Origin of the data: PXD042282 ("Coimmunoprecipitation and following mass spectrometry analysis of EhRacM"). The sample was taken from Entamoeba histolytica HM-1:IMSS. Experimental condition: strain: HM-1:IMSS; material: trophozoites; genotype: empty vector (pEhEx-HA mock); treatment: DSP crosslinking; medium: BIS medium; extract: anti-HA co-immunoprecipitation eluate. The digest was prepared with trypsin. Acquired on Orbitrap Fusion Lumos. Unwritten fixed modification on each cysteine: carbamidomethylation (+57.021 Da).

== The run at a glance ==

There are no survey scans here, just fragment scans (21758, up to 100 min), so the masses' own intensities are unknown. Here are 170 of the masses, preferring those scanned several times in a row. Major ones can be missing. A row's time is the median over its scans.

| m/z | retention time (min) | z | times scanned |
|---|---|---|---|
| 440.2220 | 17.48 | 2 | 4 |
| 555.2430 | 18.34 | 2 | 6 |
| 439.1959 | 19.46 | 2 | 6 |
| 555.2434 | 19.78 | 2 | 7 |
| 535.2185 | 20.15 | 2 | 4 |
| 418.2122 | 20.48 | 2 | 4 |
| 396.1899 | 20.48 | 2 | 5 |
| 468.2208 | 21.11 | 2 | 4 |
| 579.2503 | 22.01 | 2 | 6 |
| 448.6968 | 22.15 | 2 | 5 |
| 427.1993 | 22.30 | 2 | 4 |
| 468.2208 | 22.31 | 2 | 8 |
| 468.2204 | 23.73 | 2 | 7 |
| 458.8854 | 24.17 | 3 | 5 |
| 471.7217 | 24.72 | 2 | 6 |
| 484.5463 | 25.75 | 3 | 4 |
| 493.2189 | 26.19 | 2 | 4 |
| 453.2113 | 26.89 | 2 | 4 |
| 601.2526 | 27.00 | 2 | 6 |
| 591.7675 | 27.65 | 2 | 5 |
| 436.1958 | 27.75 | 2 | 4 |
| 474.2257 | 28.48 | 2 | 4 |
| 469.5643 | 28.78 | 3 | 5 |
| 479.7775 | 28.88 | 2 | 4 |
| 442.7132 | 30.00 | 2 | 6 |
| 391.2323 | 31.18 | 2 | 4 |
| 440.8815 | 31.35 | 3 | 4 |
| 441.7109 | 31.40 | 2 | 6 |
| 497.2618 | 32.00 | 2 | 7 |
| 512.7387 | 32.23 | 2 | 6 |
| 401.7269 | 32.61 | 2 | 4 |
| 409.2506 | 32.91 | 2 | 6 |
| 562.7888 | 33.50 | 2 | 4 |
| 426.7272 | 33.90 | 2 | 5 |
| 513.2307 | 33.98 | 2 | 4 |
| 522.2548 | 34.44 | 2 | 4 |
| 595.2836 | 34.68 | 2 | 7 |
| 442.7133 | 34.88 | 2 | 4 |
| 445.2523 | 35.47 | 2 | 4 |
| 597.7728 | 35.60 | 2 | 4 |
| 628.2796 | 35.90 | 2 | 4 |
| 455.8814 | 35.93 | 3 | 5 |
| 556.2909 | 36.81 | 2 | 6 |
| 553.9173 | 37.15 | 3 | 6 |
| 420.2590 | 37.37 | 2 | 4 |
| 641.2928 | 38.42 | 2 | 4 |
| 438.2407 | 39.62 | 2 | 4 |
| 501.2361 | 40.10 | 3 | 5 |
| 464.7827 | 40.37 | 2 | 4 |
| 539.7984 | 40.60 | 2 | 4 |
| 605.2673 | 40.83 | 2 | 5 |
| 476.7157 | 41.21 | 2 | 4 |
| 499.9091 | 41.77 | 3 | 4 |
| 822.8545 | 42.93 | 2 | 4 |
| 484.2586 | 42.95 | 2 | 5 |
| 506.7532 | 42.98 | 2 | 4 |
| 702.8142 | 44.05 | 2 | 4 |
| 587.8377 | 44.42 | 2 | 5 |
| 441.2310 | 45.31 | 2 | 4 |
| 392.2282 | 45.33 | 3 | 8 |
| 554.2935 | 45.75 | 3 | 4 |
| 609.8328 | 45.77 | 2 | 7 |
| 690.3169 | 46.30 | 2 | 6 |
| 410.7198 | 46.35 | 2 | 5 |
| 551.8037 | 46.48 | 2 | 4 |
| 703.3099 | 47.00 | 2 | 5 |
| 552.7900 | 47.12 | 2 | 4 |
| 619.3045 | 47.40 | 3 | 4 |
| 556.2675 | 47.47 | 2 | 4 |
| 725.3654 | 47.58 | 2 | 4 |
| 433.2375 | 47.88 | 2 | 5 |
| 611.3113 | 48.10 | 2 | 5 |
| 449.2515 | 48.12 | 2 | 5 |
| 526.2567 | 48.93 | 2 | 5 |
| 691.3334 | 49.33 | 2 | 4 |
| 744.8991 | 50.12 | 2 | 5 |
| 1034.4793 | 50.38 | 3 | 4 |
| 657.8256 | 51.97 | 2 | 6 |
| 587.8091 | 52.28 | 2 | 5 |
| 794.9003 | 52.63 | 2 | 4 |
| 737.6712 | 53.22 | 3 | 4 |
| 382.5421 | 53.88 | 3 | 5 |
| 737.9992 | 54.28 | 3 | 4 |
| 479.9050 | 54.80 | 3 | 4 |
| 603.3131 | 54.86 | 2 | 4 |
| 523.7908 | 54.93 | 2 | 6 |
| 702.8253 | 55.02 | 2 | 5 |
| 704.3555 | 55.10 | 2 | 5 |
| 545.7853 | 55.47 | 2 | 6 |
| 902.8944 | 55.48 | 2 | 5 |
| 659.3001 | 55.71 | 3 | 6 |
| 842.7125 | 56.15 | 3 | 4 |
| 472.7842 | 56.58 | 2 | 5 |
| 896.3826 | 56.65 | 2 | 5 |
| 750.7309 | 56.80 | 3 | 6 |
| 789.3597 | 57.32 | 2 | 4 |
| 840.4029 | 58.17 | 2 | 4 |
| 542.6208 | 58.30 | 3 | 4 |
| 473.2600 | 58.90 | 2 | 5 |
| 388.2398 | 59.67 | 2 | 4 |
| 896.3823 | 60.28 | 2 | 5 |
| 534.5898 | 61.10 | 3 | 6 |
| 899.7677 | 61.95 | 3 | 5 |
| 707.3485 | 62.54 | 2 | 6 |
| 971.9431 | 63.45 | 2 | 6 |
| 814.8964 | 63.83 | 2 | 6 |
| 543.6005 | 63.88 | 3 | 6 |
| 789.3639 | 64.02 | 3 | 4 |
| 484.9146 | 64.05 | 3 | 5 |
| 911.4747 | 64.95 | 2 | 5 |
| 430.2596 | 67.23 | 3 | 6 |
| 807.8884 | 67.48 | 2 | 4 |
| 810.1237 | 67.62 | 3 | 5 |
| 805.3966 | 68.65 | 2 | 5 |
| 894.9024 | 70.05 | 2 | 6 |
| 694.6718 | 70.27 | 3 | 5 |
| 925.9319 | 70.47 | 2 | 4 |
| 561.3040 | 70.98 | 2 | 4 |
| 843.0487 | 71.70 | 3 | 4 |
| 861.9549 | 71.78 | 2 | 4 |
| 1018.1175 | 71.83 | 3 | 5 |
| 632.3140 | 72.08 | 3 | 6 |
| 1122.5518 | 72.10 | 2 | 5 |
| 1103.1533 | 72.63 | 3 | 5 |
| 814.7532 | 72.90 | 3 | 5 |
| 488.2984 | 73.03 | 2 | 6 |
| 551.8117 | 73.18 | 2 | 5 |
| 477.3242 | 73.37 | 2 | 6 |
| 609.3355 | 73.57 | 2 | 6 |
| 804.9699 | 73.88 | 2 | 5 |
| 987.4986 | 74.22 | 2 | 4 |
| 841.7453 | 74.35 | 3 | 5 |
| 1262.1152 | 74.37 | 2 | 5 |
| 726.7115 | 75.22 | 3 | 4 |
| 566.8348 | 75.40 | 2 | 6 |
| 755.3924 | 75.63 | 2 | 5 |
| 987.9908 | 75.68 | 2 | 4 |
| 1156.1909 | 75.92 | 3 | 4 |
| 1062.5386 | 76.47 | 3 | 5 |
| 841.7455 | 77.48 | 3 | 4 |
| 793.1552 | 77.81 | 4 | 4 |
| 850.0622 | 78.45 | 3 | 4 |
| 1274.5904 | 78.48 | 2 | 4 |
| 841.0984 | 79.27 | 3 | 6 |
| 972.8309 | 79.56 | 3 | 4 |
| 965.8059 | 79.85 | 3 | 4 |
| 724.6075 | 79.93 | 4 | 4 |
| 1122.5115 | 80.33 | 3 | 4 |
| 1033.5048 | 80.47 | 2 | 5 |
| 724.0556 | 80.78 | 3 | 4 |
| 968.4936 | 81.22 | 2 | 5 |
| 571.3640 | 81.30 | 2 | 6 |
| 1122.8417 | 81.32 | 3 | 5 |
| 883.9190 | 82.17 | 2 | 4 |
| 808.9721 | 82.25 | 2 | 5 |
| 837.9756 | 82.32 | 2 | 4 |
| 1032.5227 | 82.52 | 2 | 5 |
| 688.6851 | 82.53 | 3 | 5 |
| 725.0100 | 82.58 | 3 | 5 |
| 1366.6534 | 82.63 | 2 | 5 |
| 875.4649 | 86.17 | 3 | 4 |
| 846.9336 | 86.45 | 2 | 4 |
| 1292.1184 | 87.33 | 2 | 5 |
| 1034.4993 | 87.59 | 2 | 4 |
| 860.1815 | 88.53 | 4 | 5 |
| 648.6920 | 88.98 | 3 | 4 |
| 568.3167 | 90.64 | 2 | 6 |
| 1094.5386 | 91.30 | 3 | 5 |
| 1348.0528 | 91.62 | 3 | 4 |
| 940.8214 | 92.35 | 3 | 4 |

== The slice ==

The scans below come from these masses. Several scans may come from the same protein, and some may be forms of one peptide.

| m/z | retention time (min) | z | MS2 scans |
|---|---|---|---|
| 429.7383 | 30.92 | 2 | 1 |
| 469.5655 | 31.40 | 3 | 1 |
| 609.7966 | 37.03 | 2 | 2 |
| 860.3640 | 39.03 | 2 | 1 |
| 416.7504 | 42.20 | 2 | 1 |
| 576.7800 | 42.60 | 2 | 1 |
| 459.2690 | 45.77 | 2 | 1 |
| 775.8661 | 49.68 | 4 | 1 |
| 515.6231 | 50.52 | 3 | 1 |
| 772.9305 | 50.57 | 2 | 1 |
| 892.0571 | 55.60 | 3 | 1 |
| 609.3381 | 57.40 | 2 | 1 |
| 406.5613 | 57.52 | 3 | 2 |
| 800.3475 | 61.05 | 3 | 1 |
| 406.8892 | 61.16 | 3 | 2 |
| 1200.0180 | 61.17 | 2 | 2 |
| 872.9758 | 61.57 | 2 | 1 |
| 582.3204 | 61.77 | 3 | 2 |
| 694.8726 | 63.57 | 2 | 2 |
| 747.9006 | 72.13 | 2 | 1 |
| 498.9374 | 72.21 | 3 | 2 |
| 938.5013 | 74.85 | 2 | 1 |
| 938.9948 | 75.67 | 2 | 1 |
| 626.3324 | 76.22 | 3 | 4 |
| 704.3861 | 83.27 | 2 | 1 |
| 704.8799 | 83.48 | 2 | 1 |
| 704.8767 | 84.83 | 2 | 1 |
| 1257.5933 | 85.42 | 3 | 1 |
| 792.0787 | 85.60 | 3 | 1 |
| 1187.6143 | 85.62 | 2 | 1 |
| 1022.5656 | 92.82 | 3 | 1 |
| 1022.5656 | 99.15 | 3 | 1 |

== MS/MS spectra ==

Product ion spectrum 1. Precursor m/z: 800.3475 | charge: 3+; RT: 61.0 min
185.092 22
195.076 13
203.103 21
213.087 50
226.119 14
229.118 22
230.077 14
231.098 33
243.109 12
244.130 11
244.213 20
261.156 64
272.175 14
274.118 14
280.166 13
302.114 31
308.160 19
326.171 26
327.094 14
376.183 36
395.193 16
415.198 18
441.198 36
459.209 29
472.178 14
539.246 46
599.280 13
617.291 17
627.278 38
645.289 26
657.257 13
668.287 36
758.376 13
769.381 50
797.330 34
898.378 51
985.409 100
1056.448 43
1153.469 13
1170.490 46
Interpretation: ETLDWIDNNQNASTEEYDNK
Match probability: 99%
From: Heat shock protein 70, putative (EHI_052860, C4M3S5)
Fragment assignments: a2 (203.10), b2-18 (213.09), internal-LD (229.12), internal-DN (230.08), b2 (231.10), internal-NQ (243.11), y2-17 (244.13), y2 (261.16), internal-DW-28 (274.12), internal-DW (302.11), b3-18 (326.17), y3 (376.18), internal-LDW (415.20), b4-18 (441.20), b4 (459.21), internal-DNNQ (472.18), y4 (539.25), a5 (617.29), b5-18 (627.28), b5 (645.29), y5 (668.29), b6 (758.38), y6 (797.33), y7 (898.38), y8 (985.41), y9 (1056.45), y10-17 (1153.47), y10 (1170.49)

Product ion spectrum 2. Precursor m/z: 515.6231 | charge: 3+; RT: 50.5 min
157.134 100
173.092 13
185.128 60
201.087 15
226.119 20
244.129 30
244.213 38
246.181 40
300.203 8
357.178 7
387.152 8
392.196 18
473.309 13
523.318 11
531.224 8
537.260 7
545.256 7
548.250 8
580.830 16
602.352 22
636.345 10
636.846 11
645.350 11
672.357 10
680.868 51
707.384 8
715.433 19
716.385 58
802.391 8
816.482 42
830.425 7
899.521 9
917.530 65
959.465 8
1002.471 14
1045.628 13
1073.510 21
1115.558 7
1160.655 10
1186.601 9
Interpretation: IAAEDKTTIENIVK
Match probability: 99%
From: Heat shock protein 70, putative (EHI_052860, C4M3S5)
Fragment assignments: a2 (157.13), internal-AE-28 (173.09), b2 (185.13), internal-AE (201.09), internal-DK (244.13), y2 (246.18), internal-IEN (357.18), internal-AAED (387.15), y4 (473.31), y9^2 (523.32), y10^2 (580.83), y5 (602.35), y11-18^2 (636.35), y11-18^2 M+1 (636.85), y11^2 (645.35), y12-17^2 (672.36), y12^2 (680.87), y13-18^2 (707.38), y6 (715.43), y13^2 (716.39), y7 (816.48), b8 (830.43), y8-18 (899.52), y8 (917.53), y9 (1045.63), y10 (1160.66), b11 (1186.60)

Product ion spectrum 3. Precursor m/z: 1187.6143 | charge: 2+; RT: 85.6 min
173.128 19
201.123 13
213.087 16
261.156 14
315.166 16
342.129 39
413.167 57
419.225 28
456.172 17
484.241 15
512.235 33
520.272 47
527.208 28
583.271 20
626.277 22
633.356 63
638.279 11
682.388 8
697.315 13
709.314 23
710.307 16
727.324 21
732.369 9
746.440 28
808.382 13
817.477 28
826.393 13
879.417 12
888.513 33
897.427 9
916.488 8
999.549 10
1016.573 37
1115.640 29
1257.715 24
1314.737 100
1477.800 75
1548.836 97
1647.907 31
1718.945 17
Interpretation: SINPDEAVAYGAAVQAAILTGTGGK
Match probability: 99%
From: Heat shock protein 70, putative (EHI_052860, C4M3S5)
Fragment assignments: a2 (173.13), b2 (201.12), internal-PD (213.09), y3 (261.16), b3 (315.17), internal-PDE (342.13), internal-PDEA (413.17), y5 (419.23), internal-NPDE (456.17), internal-PDEAV (512.24), y6 (520.27), internal-PDEAVA (583.27), y7 (633.36), b6-18 (638.28), b7-18 (709.31), b7 (727.32), y8 (746.44), b8-18 (808.38), y9 (817.48), b8 (826.39), b9-18 (879.42), y10 (888.51), b9 (897.43), y11-17 (999.55), y11 (1016.57), y12 (1115.64), y14 (1257.72), y15 (1314.74), y16 (1477.80), y17 (1548.84), y18 (1647.91), y19 (1718.95)

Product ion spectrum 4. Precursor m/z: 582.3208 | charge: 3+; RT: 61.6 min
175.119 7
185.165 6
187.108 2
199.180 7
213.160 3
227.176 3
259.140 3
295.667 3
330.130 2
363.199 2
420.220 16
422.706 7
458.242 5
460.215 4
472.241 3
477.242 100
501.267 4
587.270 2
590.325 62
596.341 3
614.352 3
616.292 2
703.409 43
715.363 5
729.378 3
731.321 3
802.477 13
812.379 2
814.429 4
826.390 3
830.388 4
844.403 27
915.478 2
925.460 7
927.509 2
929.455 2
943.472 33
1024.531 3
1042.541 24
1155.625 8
Interpretation: LDKGSIDDVVLIGGSTR
Match probability: 99%
From: Heat shock protein 70, putative (EHI_052860, C4M3S5)
Fragment assignments: y1 (175.12), internal-VL-28 (185.17), internal-LI-28 (199.18), internal-VL (213.16), internal-LI (227.18), y2-17 (259.14), y6^2 (295.67), internal-DDV (330.13), y3 (363.20), y4 (420.22), b8^2 (422.71), y5-17 (460.22), b9^2 (472.24), y5 (477.24), b5 (501.27), y6 (590.33), b6-18 (596.34), b6 (614.35), y7 (703.41), b7 (729.38), y8 (802.48), b8-18 (826.39), b8 (844.40), a9 (915.48), b9-18 (925.46), b9 (943.47), b10-18 (1024.53), b10 (1042.54), b11 (1155.63)

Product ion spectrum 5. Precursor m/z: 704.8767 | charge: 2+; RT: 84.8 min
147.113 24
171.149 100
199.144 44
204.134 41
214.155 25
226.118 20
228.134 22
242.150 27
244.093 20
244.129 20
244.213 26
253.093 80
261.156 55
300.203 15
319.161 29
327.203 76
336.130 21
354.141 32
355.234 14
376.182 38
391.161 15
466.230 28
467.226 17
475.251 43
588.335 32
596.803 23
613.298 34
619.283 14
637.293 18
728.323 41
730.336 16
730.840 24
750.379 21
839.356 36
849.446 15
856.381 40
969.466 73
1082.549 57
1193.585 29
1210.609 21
Interpretation: VVQLLQDFFN[Deamidated]GK
Match probability: 99%
From: Heat shock protein 70, putative (EHI_052860, C4M3S5)
Fragment assignments: y1 (147.11), a2 (171.15), b2 (199.14), y2 (204.13), internal-QL-28 (214.16), internal-VQ (228.13), internal-QL (242.15), internal-QD (244.09), y3 (319.16), b3 (327.20), internal-QLL (355.23), internal-QDF (391.16), y4 (466.23), y10-18^2 (596.80), y5 (613.30), y6 (728.32), y7-17 (839.36), y7 (856.38), y8 (969.47), y9 (1082.55), y10-17 (1193.59), y10 (1210.61)

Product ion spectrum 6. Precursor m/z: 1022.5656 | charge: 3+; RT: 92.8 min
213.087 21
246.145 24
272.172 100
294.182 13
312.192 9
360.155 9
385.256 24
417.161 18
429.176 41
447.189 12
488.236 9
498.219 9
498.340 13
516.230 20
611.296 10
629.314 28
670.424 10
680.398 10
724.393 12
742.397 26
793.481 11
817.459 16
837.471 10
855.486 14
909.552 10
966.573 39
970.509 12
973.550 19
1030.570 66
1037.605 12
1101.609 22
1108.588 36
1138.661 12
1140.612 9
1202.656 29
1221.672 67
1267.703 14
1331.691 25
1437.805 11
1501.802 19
Interpretation: ATEDVLLLDVAPLTLGIETAGGVM[Oxidation]TALIPR
Match probability: 99%
From: Heat shock protein 70, putative (EHI_052860, C4M3S5)
Fragment assignments: y2 (272.17), internal-PLT-18 (294.18), internal-PLT (312.19), y3 (385.26), b4 (417.16), a5 (488.24), b5-18 (498.22), y4 (498.34), b5 (516.23), b6 (629.31), y6 (670.42), b7-18 (724.39), b7 (742.40), y7 (817.46), b8-18 (837.47), b8 (855.49), y9-64 (909.55), y10-64 (966.57), b9 (970.51), y9 (973.55), y10 (1030.57), y11-64 (1037.61), y11 (1101.61), y12-64 (1138.66), b11 (1140.61), y12 (1202.66), y13-64 (1267.70), y13 (1331.69), y15-64 (1437.81), y15 (1501.80)

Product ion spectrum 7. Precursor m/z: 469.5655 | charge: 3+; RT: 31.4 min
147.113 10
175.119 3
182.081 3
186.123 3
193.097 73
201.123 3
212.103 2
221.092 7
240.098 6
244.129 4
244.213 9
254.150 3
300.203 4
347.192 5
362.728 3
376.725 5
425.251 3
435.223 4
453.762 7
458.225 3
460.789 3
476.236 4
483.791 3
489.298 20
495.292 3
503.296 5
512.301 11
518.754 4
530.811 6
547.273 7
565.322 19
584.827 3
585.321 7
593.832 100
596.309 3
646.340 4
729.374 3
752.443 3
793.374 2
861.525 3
Interpretation: EQIDKM[Oxidation]VAEAEK
Match probability: 90%
From: Heat shock protein 70, putative (EHI_052860, C4M3S5)
Fragment assignments: y1 (147.11), b2-18 (240.10), y3 (347.19), y4-18 (458.23), y4 (476.24), y9^2 (518.75), y5 (547.27), b5-18 (596.31), y6 (646.34), y7-64 (729.37), y7 (793.37)

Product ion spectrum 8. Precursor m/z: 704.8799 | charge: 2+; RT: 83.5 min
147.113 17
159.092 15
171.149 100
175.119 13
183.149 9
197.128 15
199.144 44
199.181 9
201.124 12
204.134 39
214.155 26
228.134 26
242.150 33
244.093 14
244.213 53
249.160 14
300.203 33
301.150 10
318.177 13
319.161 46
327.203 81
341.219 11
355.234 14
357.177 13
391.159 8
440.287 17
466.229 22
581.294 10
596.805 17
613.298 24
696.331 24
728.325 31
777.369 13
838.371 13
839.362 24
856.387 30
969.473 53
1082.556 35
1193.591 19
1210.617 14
Same precursor as scan 5. Recurring here: that scan's y3, y4, y5, y6, y7, y8, y9 and y10.
Interpretation: VVQLLQDFFN[Deamidated]GK
Match probability: 95%
From: Heat shock protein 70, putative (EHI_052860, C4M3S5)
Fragment assignments: y1 (147.11), a2 (171.15), b2 (199.14), y2 (204.13), internal-QL-28 (214.16), internal-VQ (228.13), internal-QL (242.15), internal-QD (244.09), y3-18 (301.15), y3 (319.16), b3 (327.20), internal-VQL (341.22), internal-QLL (355.23), internal-LQD (357.18), internal-QDF (391.16), b4 (440.29), y4 (466.23), y10-18^2 (596.81), y5 (613.30), y6 (728.33), y7-18 (838.37), y7-17 (839.36), y7 (856.39), y8 (969.47), y9 (1082.56), y10-17 (1193.59), y10 (1210.62)

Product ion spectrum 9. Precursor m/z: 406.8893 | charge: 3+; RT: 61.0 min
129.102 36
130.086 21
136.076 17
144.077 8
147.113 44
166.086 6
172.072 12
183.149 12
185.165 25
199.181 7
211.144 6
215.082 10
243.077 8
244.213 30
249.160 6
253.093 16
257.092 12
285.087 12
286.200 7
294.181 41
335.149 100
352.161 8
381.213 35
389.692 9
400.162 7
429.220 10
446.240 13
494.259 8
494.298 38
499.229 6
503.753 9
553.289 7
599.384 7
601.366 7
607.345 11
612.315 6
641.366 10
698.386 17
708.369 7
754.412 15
Interpretation: LVN[Deamidated]HFIAEFK
Match probability: 99%
From: Heat shock protein 70, putative (EHI_052860, C4M3S5)
Fragment assignments: y1-18 (129.10), y1-17 (130.09), y1 (147.11), a2 (185.17), y2 (294.18), internal-VN[Deamidated]H (352.16), internal-N[Deamidated]HF (400.16), y7^2 (446.24), y4 (494.26), internal-VN[Deamidated]HF (499.23), y8^2 (503.75), y9^2 (553.29), y5 (607.35), b5 (612.32), b6-17 (708.37), y6 (754.41)

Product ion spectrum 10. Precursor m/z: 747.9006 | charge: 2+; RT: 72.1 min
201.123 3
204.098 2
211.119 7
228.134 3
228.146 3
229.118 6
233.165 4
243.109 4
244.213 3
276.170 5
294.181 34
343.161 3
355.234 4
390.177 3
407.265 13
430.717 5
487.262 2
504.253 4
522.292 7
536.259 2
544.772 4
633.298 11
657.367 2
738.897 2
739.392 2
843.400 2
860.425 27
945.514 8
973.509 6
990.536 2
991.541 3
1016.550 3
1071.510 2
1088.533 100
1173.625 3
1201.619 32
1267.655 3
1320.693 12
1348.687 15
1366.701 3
Interpretation: ARFEEINIDLFK
Match probability: 50%
Could also be: ARFEELNIDLFK - 50%
The sequence fits with Ile and with Leu.
From: Heat shock protein 70, putative (EHI_052860, C4M3S5)
Fragment assignments, assuming the first: internal-ID-28 (201.12), b2-17 (211.12), internal-IN (228.13), b2 (228.15), internal-ID (229.12), y2-18 (276.17), y2 (294.18), internal-NID (343.16), y3 (407.27), b7^2 (430.72), b8^2 (487.26), b4 (504.25), y4 (522.29), b9-17^2 (536.26), b9^2 (544.77), b5 (633.30), prec-18^2 (738.90), prec-17^2 (739.39), b7-17 (843.40), b7 (860.43), a8 (945.51), b8 (973.51), y8 (991.54), b9-17 (1071.51), b9 (1088.53), a10 (1173.63), b10 (1201.62), y10 (1267.66), a11 (1320.69), b11 (1348.69)

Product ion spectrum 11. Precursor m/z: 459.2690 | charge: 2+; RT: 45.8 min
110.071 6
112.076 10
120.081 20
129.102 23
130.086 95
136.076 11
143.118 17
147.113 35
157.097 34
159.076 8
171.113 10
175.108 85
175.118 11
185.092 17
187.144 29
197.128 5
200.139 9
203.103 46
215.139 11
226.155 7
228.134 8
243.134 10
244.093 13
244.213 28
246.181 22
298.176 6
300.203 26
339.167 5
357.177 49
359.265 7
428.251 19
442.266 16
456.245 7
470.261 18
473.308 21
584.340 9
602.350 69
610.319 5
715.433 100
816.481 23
Compared with scan 2, this peptide measures about 627.32 Da lighter. Shared peaks include scan 2's y2, y4, y5, y6 and y7. Shifted by that mass: that scan's b8 to 203.10 (b2 here).
Interpretation: TTIENIVK
Match probability: 99%
From: Heat shock protein 70, putative (EHI_052860, C4M3S5)
Fragment assignments: y1-18 (129.10), y1-17 (130.09), y1 (147.11), a2 (175.11), b2-18 (185.09), internal-TI-28 (187.14), internal-TI-18 (197.13), internal-NI-28 (200.14), b2 (203.10), internal-TI (215.14), internal-NI (228.13), internal-IE (243.13), internal-EN (244.09), y2 (246.18), b3-18 (298.18), internal-IEN-18 (339.17), internal-IEN (357.18), y3 (359.27), internal-ENIV (456.25), internal-IENI (470.26), y4 (473.31), y5-18 (584.34), y5 (602.35), y6 (715.43), y7 (816.48)

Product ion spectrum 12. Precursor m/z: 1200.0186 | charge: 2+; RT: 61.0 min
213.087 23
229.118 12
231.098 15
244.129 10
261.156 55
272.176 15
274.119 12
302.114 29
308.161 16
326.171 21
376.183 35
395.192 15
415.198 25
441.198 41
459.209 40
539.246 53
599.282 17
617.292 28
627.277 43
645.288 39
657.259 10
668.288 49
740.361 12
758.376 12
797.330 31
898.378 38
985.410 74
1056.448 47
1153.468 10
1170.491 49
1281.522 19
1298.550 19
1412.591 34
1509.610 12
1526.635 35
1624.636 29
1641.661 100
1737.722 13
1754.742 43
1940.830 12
The same neutral mass as scan 1, at another charge and at about the same time. Shared peaks include that scan's y3, y4, y5, y6, y7, y8, y9 and y10.
Interpretation: ETLDWIDNNQNASTEEYDNK
Match probability: 99%
From: Heat shock protein 70, putative (EHI_052860, C4M3S5)
Fragment assignments: b2-18 (213.09), internal-LD (229.12), b2 (231.10), y2-17 (244.13), y2 (261.16), internal-DW-28 (274.12), internal-DW (302.11), b3-18 (326.17), y3 (376.18), internal-LDW (415.20), b4-18 (441.20), b4 (459.21), y4 (539.25), a5 (617.29), b5-18 (627.28), b5 (645.29), y5 (668.29), b6-18 (740.36), b6 (758.38), y6 (797.33), y7 (898.38), y8 (985.41), y9 (1056.45), y10-17 (1153.47), y10 (1170.49), y11-17 (1281.52), y11 (1298.55), y12 (1412.59), y13-17 (1509.61), y13 (1526.64), y14-17 (1624.64), y14 (1641.66), y15-17 (1737.72), y15 (1754.74), y16 (1940.83)

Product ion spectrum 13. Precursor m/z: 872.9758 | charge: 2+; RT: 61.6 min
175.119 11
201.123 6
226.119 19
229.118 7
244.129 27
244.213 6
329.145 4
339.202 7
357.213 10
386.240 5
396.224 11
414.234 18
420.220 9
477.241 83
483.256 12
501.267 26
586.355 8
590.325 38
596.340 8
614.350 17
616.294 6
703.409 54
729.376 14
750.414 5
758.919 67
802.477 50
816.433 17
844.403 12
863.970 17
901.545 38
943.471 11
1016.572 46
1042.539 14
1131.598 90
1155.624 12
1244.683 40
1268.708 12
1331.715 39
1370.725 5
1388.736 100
Same neutral mass as scan 4, in a different charge state and at about the same time. Recurring here: that scan's b10, b11, y1, y4, y5, y6, y7 and y8.
Interpretation: LDKGSIDDVVLIGGSTR
Match probability: 99%
From: Heat shock protein 70, putative (EHI_052860, C4M3S5)
Fragment assignments: y1 (175.12), a2 (201.12), b2 (229.12), internal-DK (244.13), b3-18 (339.20), b3 (357.21), a4 (386.24), b4-18 (396.22), b4 (414.23), y4 (420.22), y5 (477.24), b5-18 (483.26), b5 (501.27), a6 (586.36), y6 (590.33), b6-18 (596.34), b6 (614.35), y7 (703.41), b7 (729.38), y15^2 (758.92), y8 (802.48), y16^2 (816.43), b8 (844.40), prec-18^2 (863.97), y9 (901.55), b9 (943.47), y10 (1016.57), b10 (1042.54), y11 (1131.60), b11 (1155.62), y12 (1244.68), b12 (1268.71), y13 (1331.72), y14-18 (1370.73), y14 (1388.74)

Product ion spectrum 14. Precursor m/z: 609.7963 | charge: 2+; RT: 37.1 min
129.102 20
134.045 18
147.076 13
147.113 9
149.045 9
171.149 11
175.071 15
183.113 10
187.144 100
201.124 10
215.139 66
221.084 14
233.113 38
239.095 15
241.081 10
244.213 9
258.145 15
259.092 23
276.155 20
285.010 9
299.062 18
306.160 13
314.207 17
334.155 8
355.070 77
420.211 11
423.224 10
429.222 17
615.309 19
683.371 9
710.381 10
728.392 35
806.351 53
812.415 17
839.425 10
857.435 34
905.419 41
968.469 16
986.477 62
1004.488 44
Interpretation: SSGKGPTIEEVD
Match probability: 99%
From: Heat shock protein 70, putative (EHI_052860, C4M3S5)
Fragment assignments: y1 (134.05), a2 (147.08), b2 (175.07), y2 (233.11), b9^2 (429.22), b7 (615.31), b8-18 (710.38), b8 (728.39), b9-18 (839.43), b9 (857.44), b10-18 (968.47), b10 (986.48)

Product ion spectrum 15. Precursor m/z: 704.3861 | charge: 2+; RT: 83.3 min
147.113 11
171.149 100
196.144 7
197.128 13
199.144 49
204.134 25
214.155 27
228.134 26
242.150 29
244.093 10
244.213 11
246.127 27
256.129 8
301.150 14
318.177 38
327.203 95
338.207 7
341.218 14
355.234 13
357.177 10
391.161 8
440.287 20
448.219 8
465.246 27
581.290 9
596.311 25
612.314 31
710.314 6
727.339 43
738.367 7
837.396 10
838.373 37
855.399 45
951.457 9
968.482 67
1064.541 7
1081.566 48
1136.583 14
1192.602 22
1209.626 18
Relative to scan 5, this peptide measures about 0.98 Da lighter. Shared peaks include scan 5's b2, b3, y1 and y2. Moved by the same mass: scan 5's y3 to 318.18, y4 to 465.25, y5 to 612.31, y6 to 727.34, y7 to 855.40.
Interpretation: VVQLLQDFFNGK
Match probability: 99%
From: Heat shock protein 70, putative (EHI_052860, C4M3S5)
Fragment assignments: y1 (147.11), a2 (171.15), b2 (199.14), y2 (204.13), internal-QL-28 (214.16), internal-VQ (228.13), internal-QL (242.15), internal-QD (244.09), y3-17 (301.15), y3 (318.18), b3 (327.20), internal-VQL (341.22), internal-QLL (355.23), internal-LQD (357.18), internal-QDF (391.16), b4 (440.29), y4-17 (448.22), y4 (465.25), y10-18^2 (596.31), y5 (612.31), y6-17 (710.31), y6 (727.34), y7-18 (837.40), y7-17 (838.37), y7 (855.40), y8-17 (951.46), y8 (968.48), y9-17 (1064.54), y9 (1081.57), y10-17 (1192.60), y10 (1209.63)

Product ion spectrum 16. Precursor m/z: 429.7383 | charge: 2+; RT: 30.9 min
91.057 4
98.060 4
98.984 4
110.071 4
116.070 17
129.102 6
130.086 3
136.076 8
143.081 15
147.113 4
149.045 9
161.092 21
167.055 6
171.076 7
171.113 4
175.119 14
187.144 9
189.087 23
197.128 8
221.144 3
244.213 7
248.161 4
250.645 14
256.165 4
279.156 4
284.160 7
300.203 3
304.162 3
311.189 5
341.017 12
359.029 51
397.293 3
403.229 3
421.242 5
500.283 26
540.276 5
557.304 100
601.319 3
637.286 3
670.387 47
Interpretation: STIGPVER
Match probability: 99%
From: Heat shock protein 70, putative (EHI_052860, C4M3S5)
Fragment assignments: a2 (161.09), b2-18 (171.08), internal-IG (171.11), y1 (175.12), b2 (189.09), internal-PV (197.13), y4^2 (250.65), y5^2 (279.16), b3-18 (284.16), y2 (304.16), y3 (403.23), y4 (500.28), y5-17 (540.28), y5 (557.30), y6 (670.39)

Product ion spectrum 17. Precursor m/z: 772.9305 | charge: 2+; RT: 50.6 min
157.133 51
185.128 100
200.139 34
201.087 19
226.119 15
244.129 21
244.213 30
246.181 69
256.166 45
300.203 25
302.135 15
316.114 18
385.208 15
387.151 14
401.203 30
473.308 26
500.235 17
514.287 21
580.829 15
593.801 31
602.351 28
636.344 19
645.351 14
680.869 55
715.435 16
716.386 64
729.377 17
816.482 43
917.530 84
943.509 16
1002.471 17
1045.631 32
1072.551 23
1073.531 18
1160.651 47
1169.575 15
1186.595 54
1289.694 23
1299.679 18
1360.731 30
The same neutral mass as scan 2, at another charge and at about the same time. Recurring here: scan 2's y7, y8, y9, y10, y10^2, y11^2, y12^2 and y13^2.
Interpretation: IAAEDKTTIENIVK
Match probability: 99%
From: Heat shock protein 70, putative (EHI_052860, C4M3S5)
Fragment assignments: a2 (157.13), b2 (185.13), internal-AE (201.09), internal-DK (244.13), y2 (246.18), b3 (256.17), internal-AED (316.11), b4 (385.21), internal-AAED (387.15), y4 (473.31), b5 (500.24), y10^2 (580.83), b11^2 (593.80), y5 (602.35), y11-18^2 (636.34), y11^2 (645.35), y12^2 (680.87), y6 (715.44), y13^2 (716.39), b7 (729.38), y7 (816.48), y8 (917.53), b9 (943.51), y9 (1045.63), b10 (1072.55), y10 (1160.65), b11-17 (1169.58), b11 (1186.60), y11 (1289.69), b12 (1299.68), y12 (1360.73)

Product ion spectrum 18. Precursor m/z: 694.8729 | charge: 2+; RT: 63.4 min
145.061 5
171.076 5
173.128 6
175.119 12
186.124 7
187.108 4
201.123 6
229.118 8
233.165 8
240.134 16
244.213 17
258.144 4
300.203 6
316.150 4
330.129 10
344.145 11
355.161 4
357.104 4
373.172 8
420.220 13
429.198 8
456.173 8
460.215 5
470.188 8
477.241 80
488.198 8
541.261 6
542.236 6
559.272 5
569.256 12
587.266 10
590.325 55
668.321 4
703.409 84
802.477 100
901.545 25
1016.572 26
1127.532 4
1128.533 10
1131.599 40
Compared with scan 13, this peptide measures about 356.21 Da lighter. The peaks in common include that scan's y4, y5, y6, y7, y8, y9, y10 and y11. Moved by the same mass: scan 13's b5 to 145.06 (b2 here), b6 to 258.14 (b3 here), b7 to 373.17 (b4 here), b8 to 488.20 (b5 here), b9 to 587.27 (b6 here).
Interpretation: GSIDDVVLIGGSTR
Match probability: 99%
From: Heat shock protein 70, putative (EHI_052860, C4M3S5)
Fragment assignments: b2 (145.06), internal-SI-28 (173.13), y1 (175.12), internal-SI (201.12), internal-ID (229.12), b3-18 (240.13), b3 (258.14), internal-SID (316.15), internal-DDV (330.13), internal-IDD (344.15), b4-18 (355.16), b4 (373.17), y4 (420.22), internal-DDVV (429.20), y5-17 (460.22), b5-18 (470.19), y5 (477.24), b5 (488.20), a6 (559.27), b6-18 (569.26), b6 (587.27), y6 (590.33), b7-18 (668.32), y7 (703.41), y8 (802.48), y9 (901.55), y10 (1016.57), y11 (1131.60)

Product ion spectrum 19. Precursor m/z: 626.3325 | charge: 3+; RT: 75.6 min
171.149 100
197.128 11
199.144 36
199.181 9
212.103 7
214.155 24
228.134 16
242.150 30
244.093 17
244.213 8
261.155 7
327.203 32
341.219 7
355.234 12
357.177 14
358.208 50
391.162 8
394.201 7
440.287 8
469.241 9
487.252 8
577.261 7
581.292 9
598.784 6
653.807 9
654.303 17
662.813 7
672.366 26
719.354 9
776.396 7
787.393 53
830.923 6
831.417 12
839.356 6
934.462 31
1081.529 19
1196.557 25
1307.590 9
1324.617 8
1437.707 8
Against scan 8, this peptide measures about 468.23 Da heavier. Recurring here: scan 8's b2, b3 and b4. Moved by the same mass: that scan's y2 to 672.37 (y6 here), y3 to 787.39 (y7 here), y4 to 934.46 (y8 here), y5 to 1081.53 (y9 here), y6 to 1196.56 (y10 here).
Interpretation: VVQLLQDFFN[Deamidated]GKEPNK
Match probability: 99%
From: Heat shock protein 70, putative (EHI_052860, C4M3S5)
Fragment assignments: a2 (171.15), b2 (199.14), internal-PN (212.10), internal-QL-28 (214.16), internal-VQ (228.13), internal-QL (242.15), internal-QD (244.09), y2 (261.16), b3 (327.20), internal-VQL (341.22), internal-QLL (355.23), internal-LQD (357.18), y3 (358.21), internal-QDF (391.16), y7^2 (394.20), b4 (440.29), y4-18 (469.24), y4 (487.25), y10^2 (598.78), y11-18^2 (653.81), y11-17^2 (654.30), y11^2 (662.81), y6 (672.37), y12^2 (719.35), y7 (787.39), y14-18^2 (830.92), y14-17^2 (831.42), y8 (934.46), y9 (1081.53), y10 (1196.56), y11-17 (1307.59), y11 (1324.62), y12 (1437.71)

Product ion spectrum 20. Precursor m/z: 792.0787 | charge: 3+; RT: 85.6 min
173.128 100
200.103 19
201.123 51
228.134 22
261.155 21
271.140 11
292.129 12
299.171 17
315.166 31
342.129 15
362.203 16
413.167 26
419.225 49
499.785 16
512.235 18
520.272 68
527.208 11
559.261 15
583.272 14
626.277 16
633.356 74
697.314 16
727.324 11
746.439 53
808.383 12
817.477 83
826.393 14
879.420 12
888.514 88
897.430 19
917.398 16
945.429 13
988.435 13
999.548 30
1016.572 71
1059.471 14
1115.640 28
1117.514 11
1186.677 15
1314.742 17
Same neutral mass as scan 3, in a different charge state and at about the same time. The peaks in common include that scan's y6, y7, y8, y9, y10, y11, y12 and y15.
Interpretation: SINPDEAVAYGAAVQAAILTGTGGK
Match probability: 99%
From: Heat shock protein 70, putative (EHI_052860, C4M3S5)
Fragment assignments: a2 (173.13), internal-QA (200.10), b2 (201.12), internal-IN (228.13), y3 (261.16), internal-QAA (271.14), internal-AYG (292.13), internal-AVQ (299.17), b3 (315.17), internal-PDE (342.13), y4 (362.20), internal-PDEA (413.17), y5 (419.23), y11-18^2 (499.79), internal-PDEAV (512.24), y6 (520.27), internal-PDEAVA (583.27), y7 (633.36), b7 (727.32), y8 (746.44), b8-18 (808.38), y9 (817.48), b8 (826.39), b9-18 (879.42), y10 (888.51), b9 (897.43), y11-17 (999.55), y11 (1016.57), y12 (1115.64), b11 (1117.51), y13 (1186.68), y15 (1314.74)

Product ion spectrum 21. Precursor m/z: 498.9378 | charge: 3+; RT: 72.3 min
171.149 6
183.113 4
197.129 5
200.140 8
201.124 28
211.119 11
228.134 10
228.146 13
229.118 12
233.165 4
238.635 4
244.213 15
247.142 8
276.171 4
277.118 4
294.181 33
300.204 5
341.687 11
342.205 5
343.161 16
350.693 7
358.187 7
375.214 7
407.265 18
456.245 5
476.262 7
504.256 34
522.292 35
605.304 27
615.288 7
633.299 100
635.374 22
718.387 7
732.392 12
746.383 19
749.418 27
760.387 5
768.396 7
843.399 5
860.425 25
Interpretation: ARFEEINIDLFK
Match probability: 50%
Could also be: ARFEELNIDLFK - 50%
The sequence fits with Ile and with Leu.
From: Heat shock protein 70, putative (EHI_052860, C4M3S5)
Fragment assignments, assuming the first: internal-IN-28 (200.14), internal-ID-28 (201.12), b2-17 (211.12), internal-IN (228.13), b2 (228.15), internal-ID (229.12), y2-18 (276.17), internal-FE (277.12), y2 (294.18), internal-IDL (342.21), internal-NID (343.16), b3-17 (358.19), b3 (375.21), y3 (407.27), internal-INID (456.25), a4 (476.26), b4 (504.26), y4 (522.29), a5 (605.30), b5-18 (615.29), b5 (633.30), y5 (635.37), a6 (718.39), y6-17 (732.39), b6 (746.38), y6 (749.42), b7-17 (843.40), b7 (860.43)

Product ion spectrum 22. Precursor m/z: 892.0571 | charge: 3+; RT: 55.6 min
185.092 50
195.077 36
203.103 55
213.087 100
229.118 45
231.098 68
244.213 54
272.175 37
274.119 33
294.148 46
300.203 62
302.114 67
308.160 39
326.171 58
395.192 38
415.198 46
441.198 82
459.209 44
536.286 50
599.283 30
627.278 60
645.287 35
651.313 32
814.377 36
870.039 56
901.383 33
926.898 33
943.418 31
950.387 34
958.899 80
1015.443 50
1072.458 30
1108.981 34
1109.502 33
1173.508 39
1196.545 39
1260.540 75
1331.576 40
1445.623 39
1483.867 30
Relative to scan 12, the neutral mass is about 275.13 Da heavier. Recurring here: that scan's b2, b4 and b5. Shifted by that mass: that scan's y2 to 536.29 (y4 here), y3 to 651.31 (y5 here), y4 to 814.38 (y6 here), y5 to 943.42 (y7 here), y6 to 1072.46 (y8 here).
Interpretation: ETLDWIDNNQNASTEEYDNKM[Oxidation]K
Match probability: 99%
From: Heat shock protein 70, putative (EHI_052860, C4M3S5)
Fragment assignments: a2 (203.10), b2-18 (213.09), internal-LD (229.12), b2 (231.10), internal-DW-28 (274.12), y2 (294.15), internal-DW (302.11), b3-18 (326.17), internal-LDW (415.20), b4-18 (441.20), b4 (459.21), y4 (536.29), b5-18 (627.28), b5 (645.29), y5 (651.31), y6 (814.38), y15^2 (901.38), y16-64^2 (926.90), y7 (943.42), y16-17^2 (950.39), y16^2 (958.90), y17^2 (1015.44), y8 (1072.46), y9 (1173.51), y10-64 (1196.55), y10 (1260.54), y11 (1331.58), y12 (1445.62)

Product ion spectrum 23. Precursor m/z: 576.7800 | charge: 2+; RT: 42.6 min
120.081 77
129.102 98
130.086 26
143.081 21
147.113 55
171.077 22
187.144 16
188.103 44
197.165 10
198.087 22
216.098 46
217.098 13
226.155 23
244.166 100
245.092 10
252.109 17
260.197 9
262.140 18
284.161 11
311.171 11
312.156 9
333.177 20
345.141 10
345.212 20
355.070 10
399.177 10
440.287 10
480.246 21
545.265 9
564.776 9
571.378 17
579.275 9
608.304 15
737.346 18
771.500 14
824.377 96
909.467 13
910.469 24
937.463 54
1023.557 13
Interpretation: NTLSEQFADK
Match probability: 99%
From: Heat shock protein 70, putative (EHI_052860, C4M3S5)
Fragment assignments: imm. F (120.08), y1-18 (129.10), y1-17 (130.09), y1 (147.11), a2 (188.10), b2-18 (198.09), b2 (216.10), y2 (262.14), b3-18 (311.17), b3-17 (312.16), y3 (333.18), internal-SEQ (345.14), y4 (480.25), y5 (608.30), y6 (737.35), y7 (824.38), y8 (937.46)
Apparently also in the isolation window: FNHNGKEESILLTPK/3 at m/z 576.31, with y2 (244.17), y3 (345.21), b3 (399.18), y5 (571.38), y7 (771.50)

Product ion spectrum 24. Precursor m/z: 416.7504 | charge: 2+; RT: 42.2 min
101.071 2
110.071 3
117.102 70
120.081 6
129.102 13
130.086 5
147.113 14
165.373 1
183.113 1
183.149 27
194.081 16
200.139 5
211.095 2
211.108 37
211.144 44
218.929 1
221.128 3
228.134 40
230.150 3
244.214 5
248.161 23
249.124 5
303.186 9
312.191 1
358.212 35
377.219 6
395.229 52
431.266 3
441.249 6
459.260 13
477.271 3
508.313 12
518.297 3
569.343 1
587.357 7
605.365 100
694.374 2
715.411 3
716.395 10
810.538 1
Interpretation: VQPIFTK
Match probability: 99%
From: Heat shock protein 70, putative (EHI_052860, C4M3S5)
Fragment assignments: imm. Q (101.07), imm. F (120.08), y1-18 (129.10), y1-17 (130.09), y1 (147.11), internal-PI-28 (183.15), a2 (200.14), b2-17 (211.11), internal-PI (211.14), internal-FT-28 (221.13), b2 (228.13), y2-18 (230.15), y2 (248.16), internal-FT (249.12), y5^2 (303.19), y6-18^2 (358.21), y3-18 (377.22), y3 (395.23), internal-PIFT (459.26), y4 (508.31), y5-18 (587.36), y5 (605.37), y6-18 (715.41), y6-17 (716.40)

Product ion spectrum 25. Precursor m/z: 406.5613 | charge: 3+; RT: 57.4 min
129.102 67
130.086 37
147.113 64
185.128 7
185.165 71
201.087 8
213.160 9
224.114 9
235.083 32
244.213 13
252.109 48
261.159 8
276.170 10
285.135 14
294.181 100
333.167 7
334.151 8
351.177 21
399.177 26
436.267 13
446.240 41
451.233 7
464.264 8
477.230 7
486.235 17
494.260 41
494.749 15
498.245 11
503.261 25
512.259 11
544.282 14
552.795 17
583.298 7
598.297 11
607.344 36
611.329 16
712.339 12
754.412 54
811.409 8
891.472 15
Against scan 9, this peptide measures about 0.98 Da lighter. Shared peaks include that scan's y1, y2, y4, y5, y6 and y7^2. Moved by the same mass, divided by the ion's charge: that scan's b5 to 611.33, y8^2 to 503.26, y9^2 to 552.80.
Interpretation: LVNHFIAEFK
Match probability: 99%
From: Heat shock protein 70, putative (EHI_052860, C4M3S5)
Fragment assignments: y1-18 (129.10), y1-17 (130.09), y1 (147.11), internal-IA (185.13), a2 (185.17), internal-AE (201.09), b2 (213.16), internal-NH-28 (224.11), internal-NH (252.11), internal-FI (261.16), y2-18 (276.17), internal-HF (285.14), y2 (294.18), internal-VNH (351.18), internal-NHF (399.18), a4 (436.27), y7^2 (446.24), b4 (464.26), y4-17 (477.23), y4 (494.26), y8-17^2 (494.75), internal-VNHF (498.25), y8^2 (503.26), internal-NHFI (512.26), y9-17^2 (544.28), y9^2 (552.80), y5 (607.34), b5 (611.33), y6 (754.41), y7 (891.47)

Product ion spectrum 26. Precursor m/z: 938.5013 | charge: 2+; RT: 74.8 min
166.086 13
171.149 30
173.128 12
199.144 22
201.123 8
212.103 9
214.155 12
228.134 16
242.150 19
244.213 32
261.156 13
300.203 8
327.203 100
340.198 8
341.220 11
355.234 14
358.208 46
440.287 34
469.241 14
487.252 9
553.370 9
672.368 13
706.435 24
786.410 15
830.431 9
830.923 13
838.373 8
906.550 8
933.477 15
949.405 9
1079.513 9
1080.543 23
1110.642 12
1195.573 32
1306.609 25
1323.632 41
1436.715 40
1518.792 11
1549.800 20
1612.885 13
Relative to scan 19, the neutral mass is about 0.99 Da lighter. Shared peaks include scan 19's b2, b3, b4, y2, y3, y4 and y6. Shifted by that mass: scan 19's y7 to 786.41, y8 to 933.48, y9 to 1080.54, y10 to 1195.57, y11 to 1323.63.
Interpretation: VVQLLQDFFNGKEPNK
Match probability: 99%
From: Heat shock protein 70, putative (EHI_052860, C4M3S5)
Fragment assignments: a2 (171.15), b2 (199.14), internal-PN (212.10), internal-QL-28 (214.16), internal-VQ (228.13), internal-QL (242.15), y2 (261.16), b3 (327.20), y3-18 (340.20), internal-VQL (341.22), internal-QLL (355.23), y3 (358.21), b4 (440.29), y4-18 (469.24), y4 (487.25), b5 (553.37), y6 (672.37), y7 (786.41), y14-18^2 (830.43), y14-17^2 (830.92), y8 (933.48), y9 (1080.54), y10 (1195.57), y11-17 (1306.61), y11 (1323.63), y12 (1436.72), b13 (1518.79), y13 (1549.80)

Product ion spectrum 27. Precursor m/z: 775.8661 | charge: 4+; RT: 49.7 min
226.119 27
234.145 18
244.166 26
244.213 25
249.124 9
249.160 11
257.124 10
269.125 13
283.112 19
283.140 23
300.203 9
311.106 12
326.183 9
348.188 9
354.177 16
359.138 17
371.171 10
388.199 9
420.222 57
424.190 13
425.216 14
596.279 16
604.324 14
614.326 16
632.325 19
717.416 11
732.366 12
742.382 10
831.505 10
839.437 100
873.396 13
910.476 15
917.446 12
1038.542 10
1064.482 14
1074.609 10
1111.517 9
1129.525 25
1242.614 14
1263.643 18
Interpretation: LYQQAGAAGGM[Oxidation]PGGM[Oxidation]PNGFPGAGAAPQGNAQPK
Match probability: 90%
From: Heat shock protein 70, putative (EHI_052860, C4M3S5)
Fragment assignments: internal-PQ (226.12), y2 (244.17), a2 (249.16), internal-QQ (257.12), internal-PNG (269.13), internal-PQG (283.14), internal-APQG (354.18), internal-M[Oxidation]PN (359.14), y8^2 (420.22), internal-PGAGAA (425.22), internal-PQGNAQ (596.28), y6 (614.33), y14^2 (632.33), b7 (732.37), y7 (742.38), y8 (839.44), y9 (910.48), b10 (917.45), b11 (1064.48), y14 (1263.64)

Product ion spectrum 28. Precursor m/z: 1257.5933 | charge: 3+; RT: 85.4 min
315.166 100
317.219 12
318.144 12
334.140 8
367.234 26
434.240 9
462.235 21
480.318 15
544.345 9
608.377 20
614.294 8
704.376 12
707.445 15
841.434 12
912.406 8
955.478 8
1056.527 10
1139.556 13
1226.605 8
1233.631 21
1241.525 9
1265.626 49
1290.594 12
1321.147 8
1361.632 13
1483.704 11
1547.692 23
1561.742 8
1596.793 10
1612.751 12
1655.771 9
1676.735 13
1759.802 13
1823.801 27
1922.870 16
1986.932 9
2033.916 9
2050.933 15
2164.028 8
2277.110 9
Interpretation: SQVFSTYADNQPGVLIQVFEGEASM[Oxidation]TNHCNLLGK
Match probability: 99%
From: Heat shock protein 70, putative (EHI_052860, C4M3S5)
Fragment assignments: b3 (315.17), y3 (317.22), internal-FEG (334.14), internal-PGVL (367.23), a4 (434.24), b4 (462.24), internal-PGVLI (480.32), y5 (544.35), internal-PGVLIQ (608.38), y6 (704.38), y7 (841.43), y16^2 (912.41), y8 (955.48), y9 (1056.53), y10-64 (1139.56), y23-64^2 (1233.63), y23^2 (1265.63), y11 (1290.59), y24-17^2 (1321.15), y12 (1361.63), y14-64 (1483.70), y14 (1547.69), y15 (1676.74), y16-64 (1759.80), y16 (1823.80), y17 (1922.87), y18-64 (1986.93), y18-17 (2033.92), y18 (2050.93), y19 (2164.03), y20 (2277.11)

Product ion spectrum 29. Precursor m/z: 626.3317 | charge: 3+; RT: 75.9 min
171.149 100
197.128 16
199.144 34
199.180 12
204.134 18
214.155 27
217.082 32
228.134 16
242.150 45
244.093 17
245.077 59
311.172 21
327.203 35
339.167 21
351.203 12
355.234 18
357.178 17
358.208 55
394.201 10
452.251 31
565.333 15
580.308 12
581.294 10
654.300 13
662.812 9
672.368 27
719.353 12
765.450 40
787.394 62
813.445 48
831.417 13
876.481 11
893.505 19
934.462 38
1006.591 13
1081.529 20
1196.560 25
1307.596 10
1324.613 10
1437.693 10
The same precursor as scan 19 and at about the same time. The peaks in common include scan 19's y7^2, y8, y9, y10, y11, y11^2, y12 and y12^2.
Interpretation: VVQLLQDFFN[Deamidated]GKEPNK
Match probability: 99%
From: Heat shock protein 70, putative (EHI_052860, C4M3S5)
Fragment assignments: a2 (171.15), b2 (199.14), internal-QL-28 (214.16), internal-VQ (228.13), internal-QL (242.15), internal-QD (244.09), b3 (327.20), internal-QLL (355.23), internal-LQD (357.18), y3 (358.21), y7^2 (394.20), y11-17^2 (654.30), y11^2 (662.81), y6 (672.37), y12^2 (719.35), y7 (787.39), y14-17^2 (831.42), y8 (934.46), y9 (1081.53), y10 (1196.56), y11-17 (1307.60), y11 (1324.61), y12 (1437.69)

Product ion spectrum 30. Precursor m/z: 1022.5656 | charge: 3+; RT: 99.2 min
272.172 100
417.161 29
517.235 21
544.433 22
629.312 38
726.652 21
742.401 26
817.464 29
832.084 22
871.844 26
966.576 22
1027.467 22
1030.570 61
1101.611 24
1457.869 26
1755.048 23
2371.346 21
The same precursor as scan 6, but 6 min later. Recurring here: that scan's b4, b6, b7, y2, y7, y10 and y11.
Interpretation: ATEDVLLLDVAPLTLGIETAGGVM[Oxidation]TALIPR
Match probability: 60%
Could also be: none of these - 40%
From: Heat shock protein 70, putative (EHI_052860, C4M3S5), if the peptide is right
Fragment assignments: y2 (272.17), b4 (417.16), b6 (629.31), b7 (742.40), y7 (817.46), y10-64 (966.58), y10 (1030.57), y11 (1101.61)

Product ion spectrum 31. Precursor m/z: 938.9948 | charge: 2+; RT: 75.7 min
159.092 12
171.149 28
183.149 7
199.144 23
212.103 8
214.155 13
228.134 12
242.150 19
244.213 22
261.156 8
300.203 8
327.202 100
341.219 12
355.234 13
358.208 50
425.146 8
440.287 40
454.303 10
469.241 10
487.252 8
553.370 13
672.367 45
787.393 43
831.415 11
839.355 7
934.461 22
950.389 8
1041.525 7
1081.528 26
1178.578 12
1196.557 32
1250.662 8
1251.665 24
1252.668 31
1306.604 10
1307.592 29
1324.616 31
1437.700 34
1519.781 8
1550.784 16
Same neutral mass as scan 19, in a different charge state and at about the same time. The peaks in common include that scan's y4, y6, y7, y8, y9, y10, y11 and y12.
Interpretation: VVQLLQDFFN[Deamidated]GKEPNK
Match probability: 99%
From: Heat shock protein 70, putative (EHI_052860, C4M3S5)
Fragment assignments: a2 (171.15), b2 (199.14), internal-PN (212.10), internal-QL-28 (214.16), internal-VQ (228.13), internal-QL (242.15), y2 (261.16), b3 (327.20), internal-VQL (341.22), internal-QLL (355.23), y3 (358.21), b4 (440.29), internal-VQLL (454.30), y4-18 (469.24), y4 (487.25), b5 (553.37), y6 (672.37), y7 (787.39), y14-17^2 (831.42), y8 (934.46), y9 (1081.53), y10 (1196.56), y11-18 (1306.60), y11-17 (1307.59), y11 (1324.62), y12 (1437.70), b13 (1519.78), y13 (1550.78)

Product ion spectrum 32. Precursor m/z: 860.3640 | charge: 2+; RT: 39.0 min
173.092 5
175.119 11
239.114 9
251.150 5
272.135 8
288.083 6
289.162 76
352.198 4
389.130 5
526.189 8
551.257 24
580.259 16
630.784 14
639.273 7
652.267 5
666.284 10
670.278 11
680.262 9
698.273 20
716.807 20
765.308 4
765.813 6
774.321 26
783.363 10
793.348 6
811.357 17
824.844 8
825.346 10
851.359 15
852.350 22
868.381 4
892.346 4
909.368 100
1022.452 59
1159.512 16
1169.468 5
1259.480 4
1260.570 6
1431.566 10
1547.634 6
Interpretation: ATN[Deamidated]GDTHLGGEDFDNR
Match probability: 99%
From: Heat shock protein 70, putative (EHI_052860, C4M3S5)
Fragment assignments: b2 (173.09), y1 (175.12), internal-TH (239.11), internal-HL (251.15), y2-17 (272.14), internal-N[Deamidated]GD (288.08), y2 (289.16), internal-THL (352.20), internal-TN[Deamidated]GD (389.13), y4 (551.26), y10^2 (580.26), y11^2 (630.78), y5 (666.28), a7 (670.28), b7-18 (680.26), b7 (698.27), y13^2 (716.81), y14-18^2 (765.31), y14-17^2 (765.81), y14^2 (774.32), a8 (783.36), b8-18 (793.35), b8 (811.36), y15^2 (824.84), y15^2 M+1 (825.35), prec-18^2 (851.36), y7 (852.35), b9 (868.38), y8-17 (892.35), y8 (909.37), y9 (1022.45), y10 (1159.51), b12 (1169.47), y11 (1260.57), b14 (1431.57), y14 (1547.63)

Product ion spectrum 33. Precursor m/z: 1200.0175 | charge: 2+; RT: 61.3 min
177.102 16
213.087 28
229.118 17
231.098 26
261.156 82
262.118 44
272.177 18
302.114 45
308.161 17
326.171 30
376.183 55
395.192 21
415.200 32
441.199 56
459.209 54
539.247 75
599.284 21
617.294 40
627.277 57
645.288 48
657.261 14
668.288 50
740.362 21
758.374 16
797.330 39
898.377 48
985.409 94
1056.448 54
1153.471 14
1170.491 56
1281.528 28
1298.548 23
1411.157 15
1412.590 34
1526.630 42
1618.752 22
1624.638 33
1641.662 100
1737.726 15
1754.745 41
The same neutral mass as scan 1, at another charge and at about the same time. The peaks in common include that scan's y3, y4, y5, y6, y7, y8, y9 and y10.
Interpretation: ETLDWIDNNQNASTEEYDNK
Match probability: 99%
From: Heat shock protein 70, putative (EHI_052860, C4M3S5)
Fragment assignments: b2-18 (213.09), internal-LD (229.12), b2 (231.10), y2 (261.16), internal-DW (302.11), b3-18 (326.17), y3 (376.18), internal-LDW (415.20), b4-18 (441.20), b4 (459.21), y4 (539.25), a5 (617.29), b5-18 (627.28), b5 (645.29), y5 (668.29), b6-18 (740.36), b6 (758.37), y6 (797.33), y7 (898.38), y8 (985.41), y9 (1056.45), y10-17 (1153.47), y10 (1170.49), y11-17 (1281.53), y11 (1298.55), y12 (1412.59), y13 (1526.63), y14-17 (1624.64), y14 (1641.66), y15-17 (1737.73), y15 (1754.75)

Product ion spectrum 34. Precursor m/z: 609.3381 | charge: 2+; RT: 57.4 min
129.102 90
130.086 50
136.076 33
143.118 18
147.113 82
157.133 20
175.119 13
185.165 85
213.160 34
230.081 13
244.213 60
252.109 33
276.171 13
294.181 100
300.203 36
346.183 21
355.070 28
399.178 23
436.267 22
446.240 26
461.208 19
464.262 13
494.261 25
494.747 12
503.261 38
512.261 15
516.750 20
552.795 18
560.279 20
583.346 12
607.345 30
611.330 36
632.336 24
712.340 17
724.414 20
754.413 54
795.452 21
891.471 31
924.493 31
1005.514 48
The same neutral mass as scan 25, in a different charge state and at about the same time. The peaks in common include that scan's y2, y4, y5, y6, y7, y7^2, y8^2 and y9^2.
Interpretation: LVNHFIAEFK
Match probability: 99%
From: Heat shock protein 70, putative (EHI_052860, C4M3S5)
Fragment assignments: y1-18 (129.10), y1-17 (130.09), y1 (147.11), a2 (185.17), b2 (213.16), internal-NH (252.11), y2-18 (276.17), y2 (294.18), internal-NHF (399.18), a4 (436.27), y7^2 (446.24), b4 (464.26), y4 (494.26), y8-17^2 (494.75), y8^2 (503.26), internal-NHFI (512.26), y9^2 (552.80), y5 (607.35), b5 (611.33), b6 (724.41), y6 (754.41), b7 (795.45), y7 (891.47), b8 (924.49), y8 (1005.51)

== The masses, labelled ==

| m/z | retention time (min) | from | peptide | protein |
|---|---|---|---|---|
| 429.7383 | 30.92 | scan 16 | STIGPVER | Heat shock protein 70, putative (C4M3S5) |
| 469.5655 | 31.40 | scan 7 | EQIDKM[Oxidation]VAEAEK | Heat shock protein 70, putative (C4M3S5) |
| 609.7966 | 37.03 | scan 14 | SSGKGPTIEEVD | Heat shock protein 70, putative (C4M3S5) |
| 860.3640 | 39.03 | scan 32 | ATN[Deamidated]GDTHLGGEDFDNR | Heat shock protein 70, putative (C4M3S5) |
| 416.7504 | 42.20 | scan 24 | VQPIFTK | Heat shock protein 70, putative (C4M3S5) |
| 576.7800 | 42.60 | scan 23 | NTLSEQFADK | Heat shock protein 70, putative (C4M3S5) |
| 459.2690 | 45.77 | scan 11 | TTIENIVK | Heat shock protein 70, putative (C4M3S5) |
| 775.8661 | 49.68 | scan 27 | LYQQAGAAGGM[Oxidation]PGGM[Oxidation]PNGFPGAGAAPQGNAQPK | Heat shock protein 70, putative (C4M3S5) |
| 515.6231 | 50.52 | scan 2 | IAAEDKTTIENIVK | Heat shock protein 70, putative (C4M3S5) |
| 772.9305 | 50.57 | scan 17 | IAAEDKTTIENIVK | Heat shock protein 70, putative (C4M3S5) |
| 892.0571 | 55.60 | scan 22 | ETLDWIDNNQNASTEEYDNKM[Oxidation]K | Heat shock protein 70, putative (C4M3S5) |
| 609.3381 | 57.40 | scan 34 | LVNHFIAEFK | Heat shock protein 70, putative (C4M3S5) |
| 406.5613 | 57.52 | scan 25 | LVNHFIAEFK | Heat shock protein 70, putative (C4M3S5) |
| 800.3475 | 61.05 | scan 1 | ETLDWIDNNQNASTEEYDNK | Heat shock protein 70, putative (C4M3S5) |
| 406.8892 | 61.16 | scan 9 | LVN[Deamidated]HFIAEFK | Heat shock protein 70, putative (C4M3S5) |
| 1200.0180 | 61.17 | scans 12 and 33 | ETLDWIDNNQNASTEEYDNK | Heat shock protein 70, putative (C4M3S5) |
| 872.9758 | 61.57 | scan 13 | LDKGSIDDVVLIGGSTR | Heat shock protein 70, putative (C4M3S5) |
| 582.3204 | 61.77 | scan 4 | LDKGSIDDVVLIGGSTR | Heat shock protein 70, putative (C4M3S5) |
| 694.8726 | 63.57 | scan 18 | GSIDDVVLIGGSTR | Heat shock protein 70, putative (C4M3S5) |
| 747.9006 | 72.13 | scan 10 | ARFEEINIDLFK (I or L uncertain) | Heat shock protein 70, putative (C4M3S5) |
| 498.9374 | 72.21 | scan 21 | ARFEEINIDLFK (I or L uncertain) | Heat shock protein 70, putative (C4M3S5) |
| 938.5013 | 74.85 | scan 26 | VVQLLQDFFNGKEPNK | Heat shock protein 70, putative (C4M3S5) |
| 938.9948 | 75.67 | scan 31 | VVQLLQDFFN[Deamidated]GKEPNK | Heat shock protein 70, putative (C4M3S5) |
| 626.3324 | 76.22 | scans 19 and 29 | VVQLLQDFFN[Deamidated]GKEPNK | Heat shock protein 70, putative (C4M3S5) |
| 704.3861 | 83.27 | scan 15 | VVQLLQDFFNGK | Heat shock protein 70, putative (C4M3S5) |
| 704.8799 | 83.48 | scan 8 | VVQLLQDFFN[Deamidated]GK | Heat shock protein 70, putative (C4M3S5) |
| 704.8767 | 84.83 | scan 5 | VVQLLQDFFN[Deamidated]GK | Heat shock protein 70, putative (C4M3S5) |
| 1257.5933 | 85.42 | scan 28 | SQVFSTYADNQPGVLIQVFEGEASM[Oxidation]TNHCNLLGK | Heat shock protein 70, putative (C4M3S5) |
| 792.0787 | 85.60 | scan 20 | SINPDEAVAYGAAVQAAILTGTGGK | Heat shock protein 70, putative (C4M3S5) |
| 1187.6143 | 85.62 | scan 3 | SINPDEAVAYGAAVQAAILTGTGGK | Heat shock protein 70, putative (C4M3S5) |
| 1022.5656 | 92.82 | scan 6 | ATEDVLLLDVAPLTLGIETAGGVM[Oxidation]TALIPR | Heat shock protein 70, putative (C4M3S5) |
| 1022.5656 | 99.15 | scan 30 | ATEDVLLLDVAPLTLGIETAGGVM[Oxidation]TALIPR (uncertain) | Heat shock protein 70, putative (C4M3S5), if the peptide is right |

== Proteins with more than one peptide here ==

- Scans 1, 2, 3, 4, 5, 6, 7, 8, 9, 10, 11, 12, 13, 14, 15, 16, 17, 18, 19, 20, 21, 22, 23, 24, 25, 26, 27, 28, 29, 31, 32, 33 and 34: 20 peptides of Heat shock protein 70, putative (EHI_052860, C4M3S5). These scans cover residues 224-249, 303-322, 329-345, 349-419, 428-461, 516-527, 554-599 and 605-656 of its 656 residues. Scan 30 may belong here too.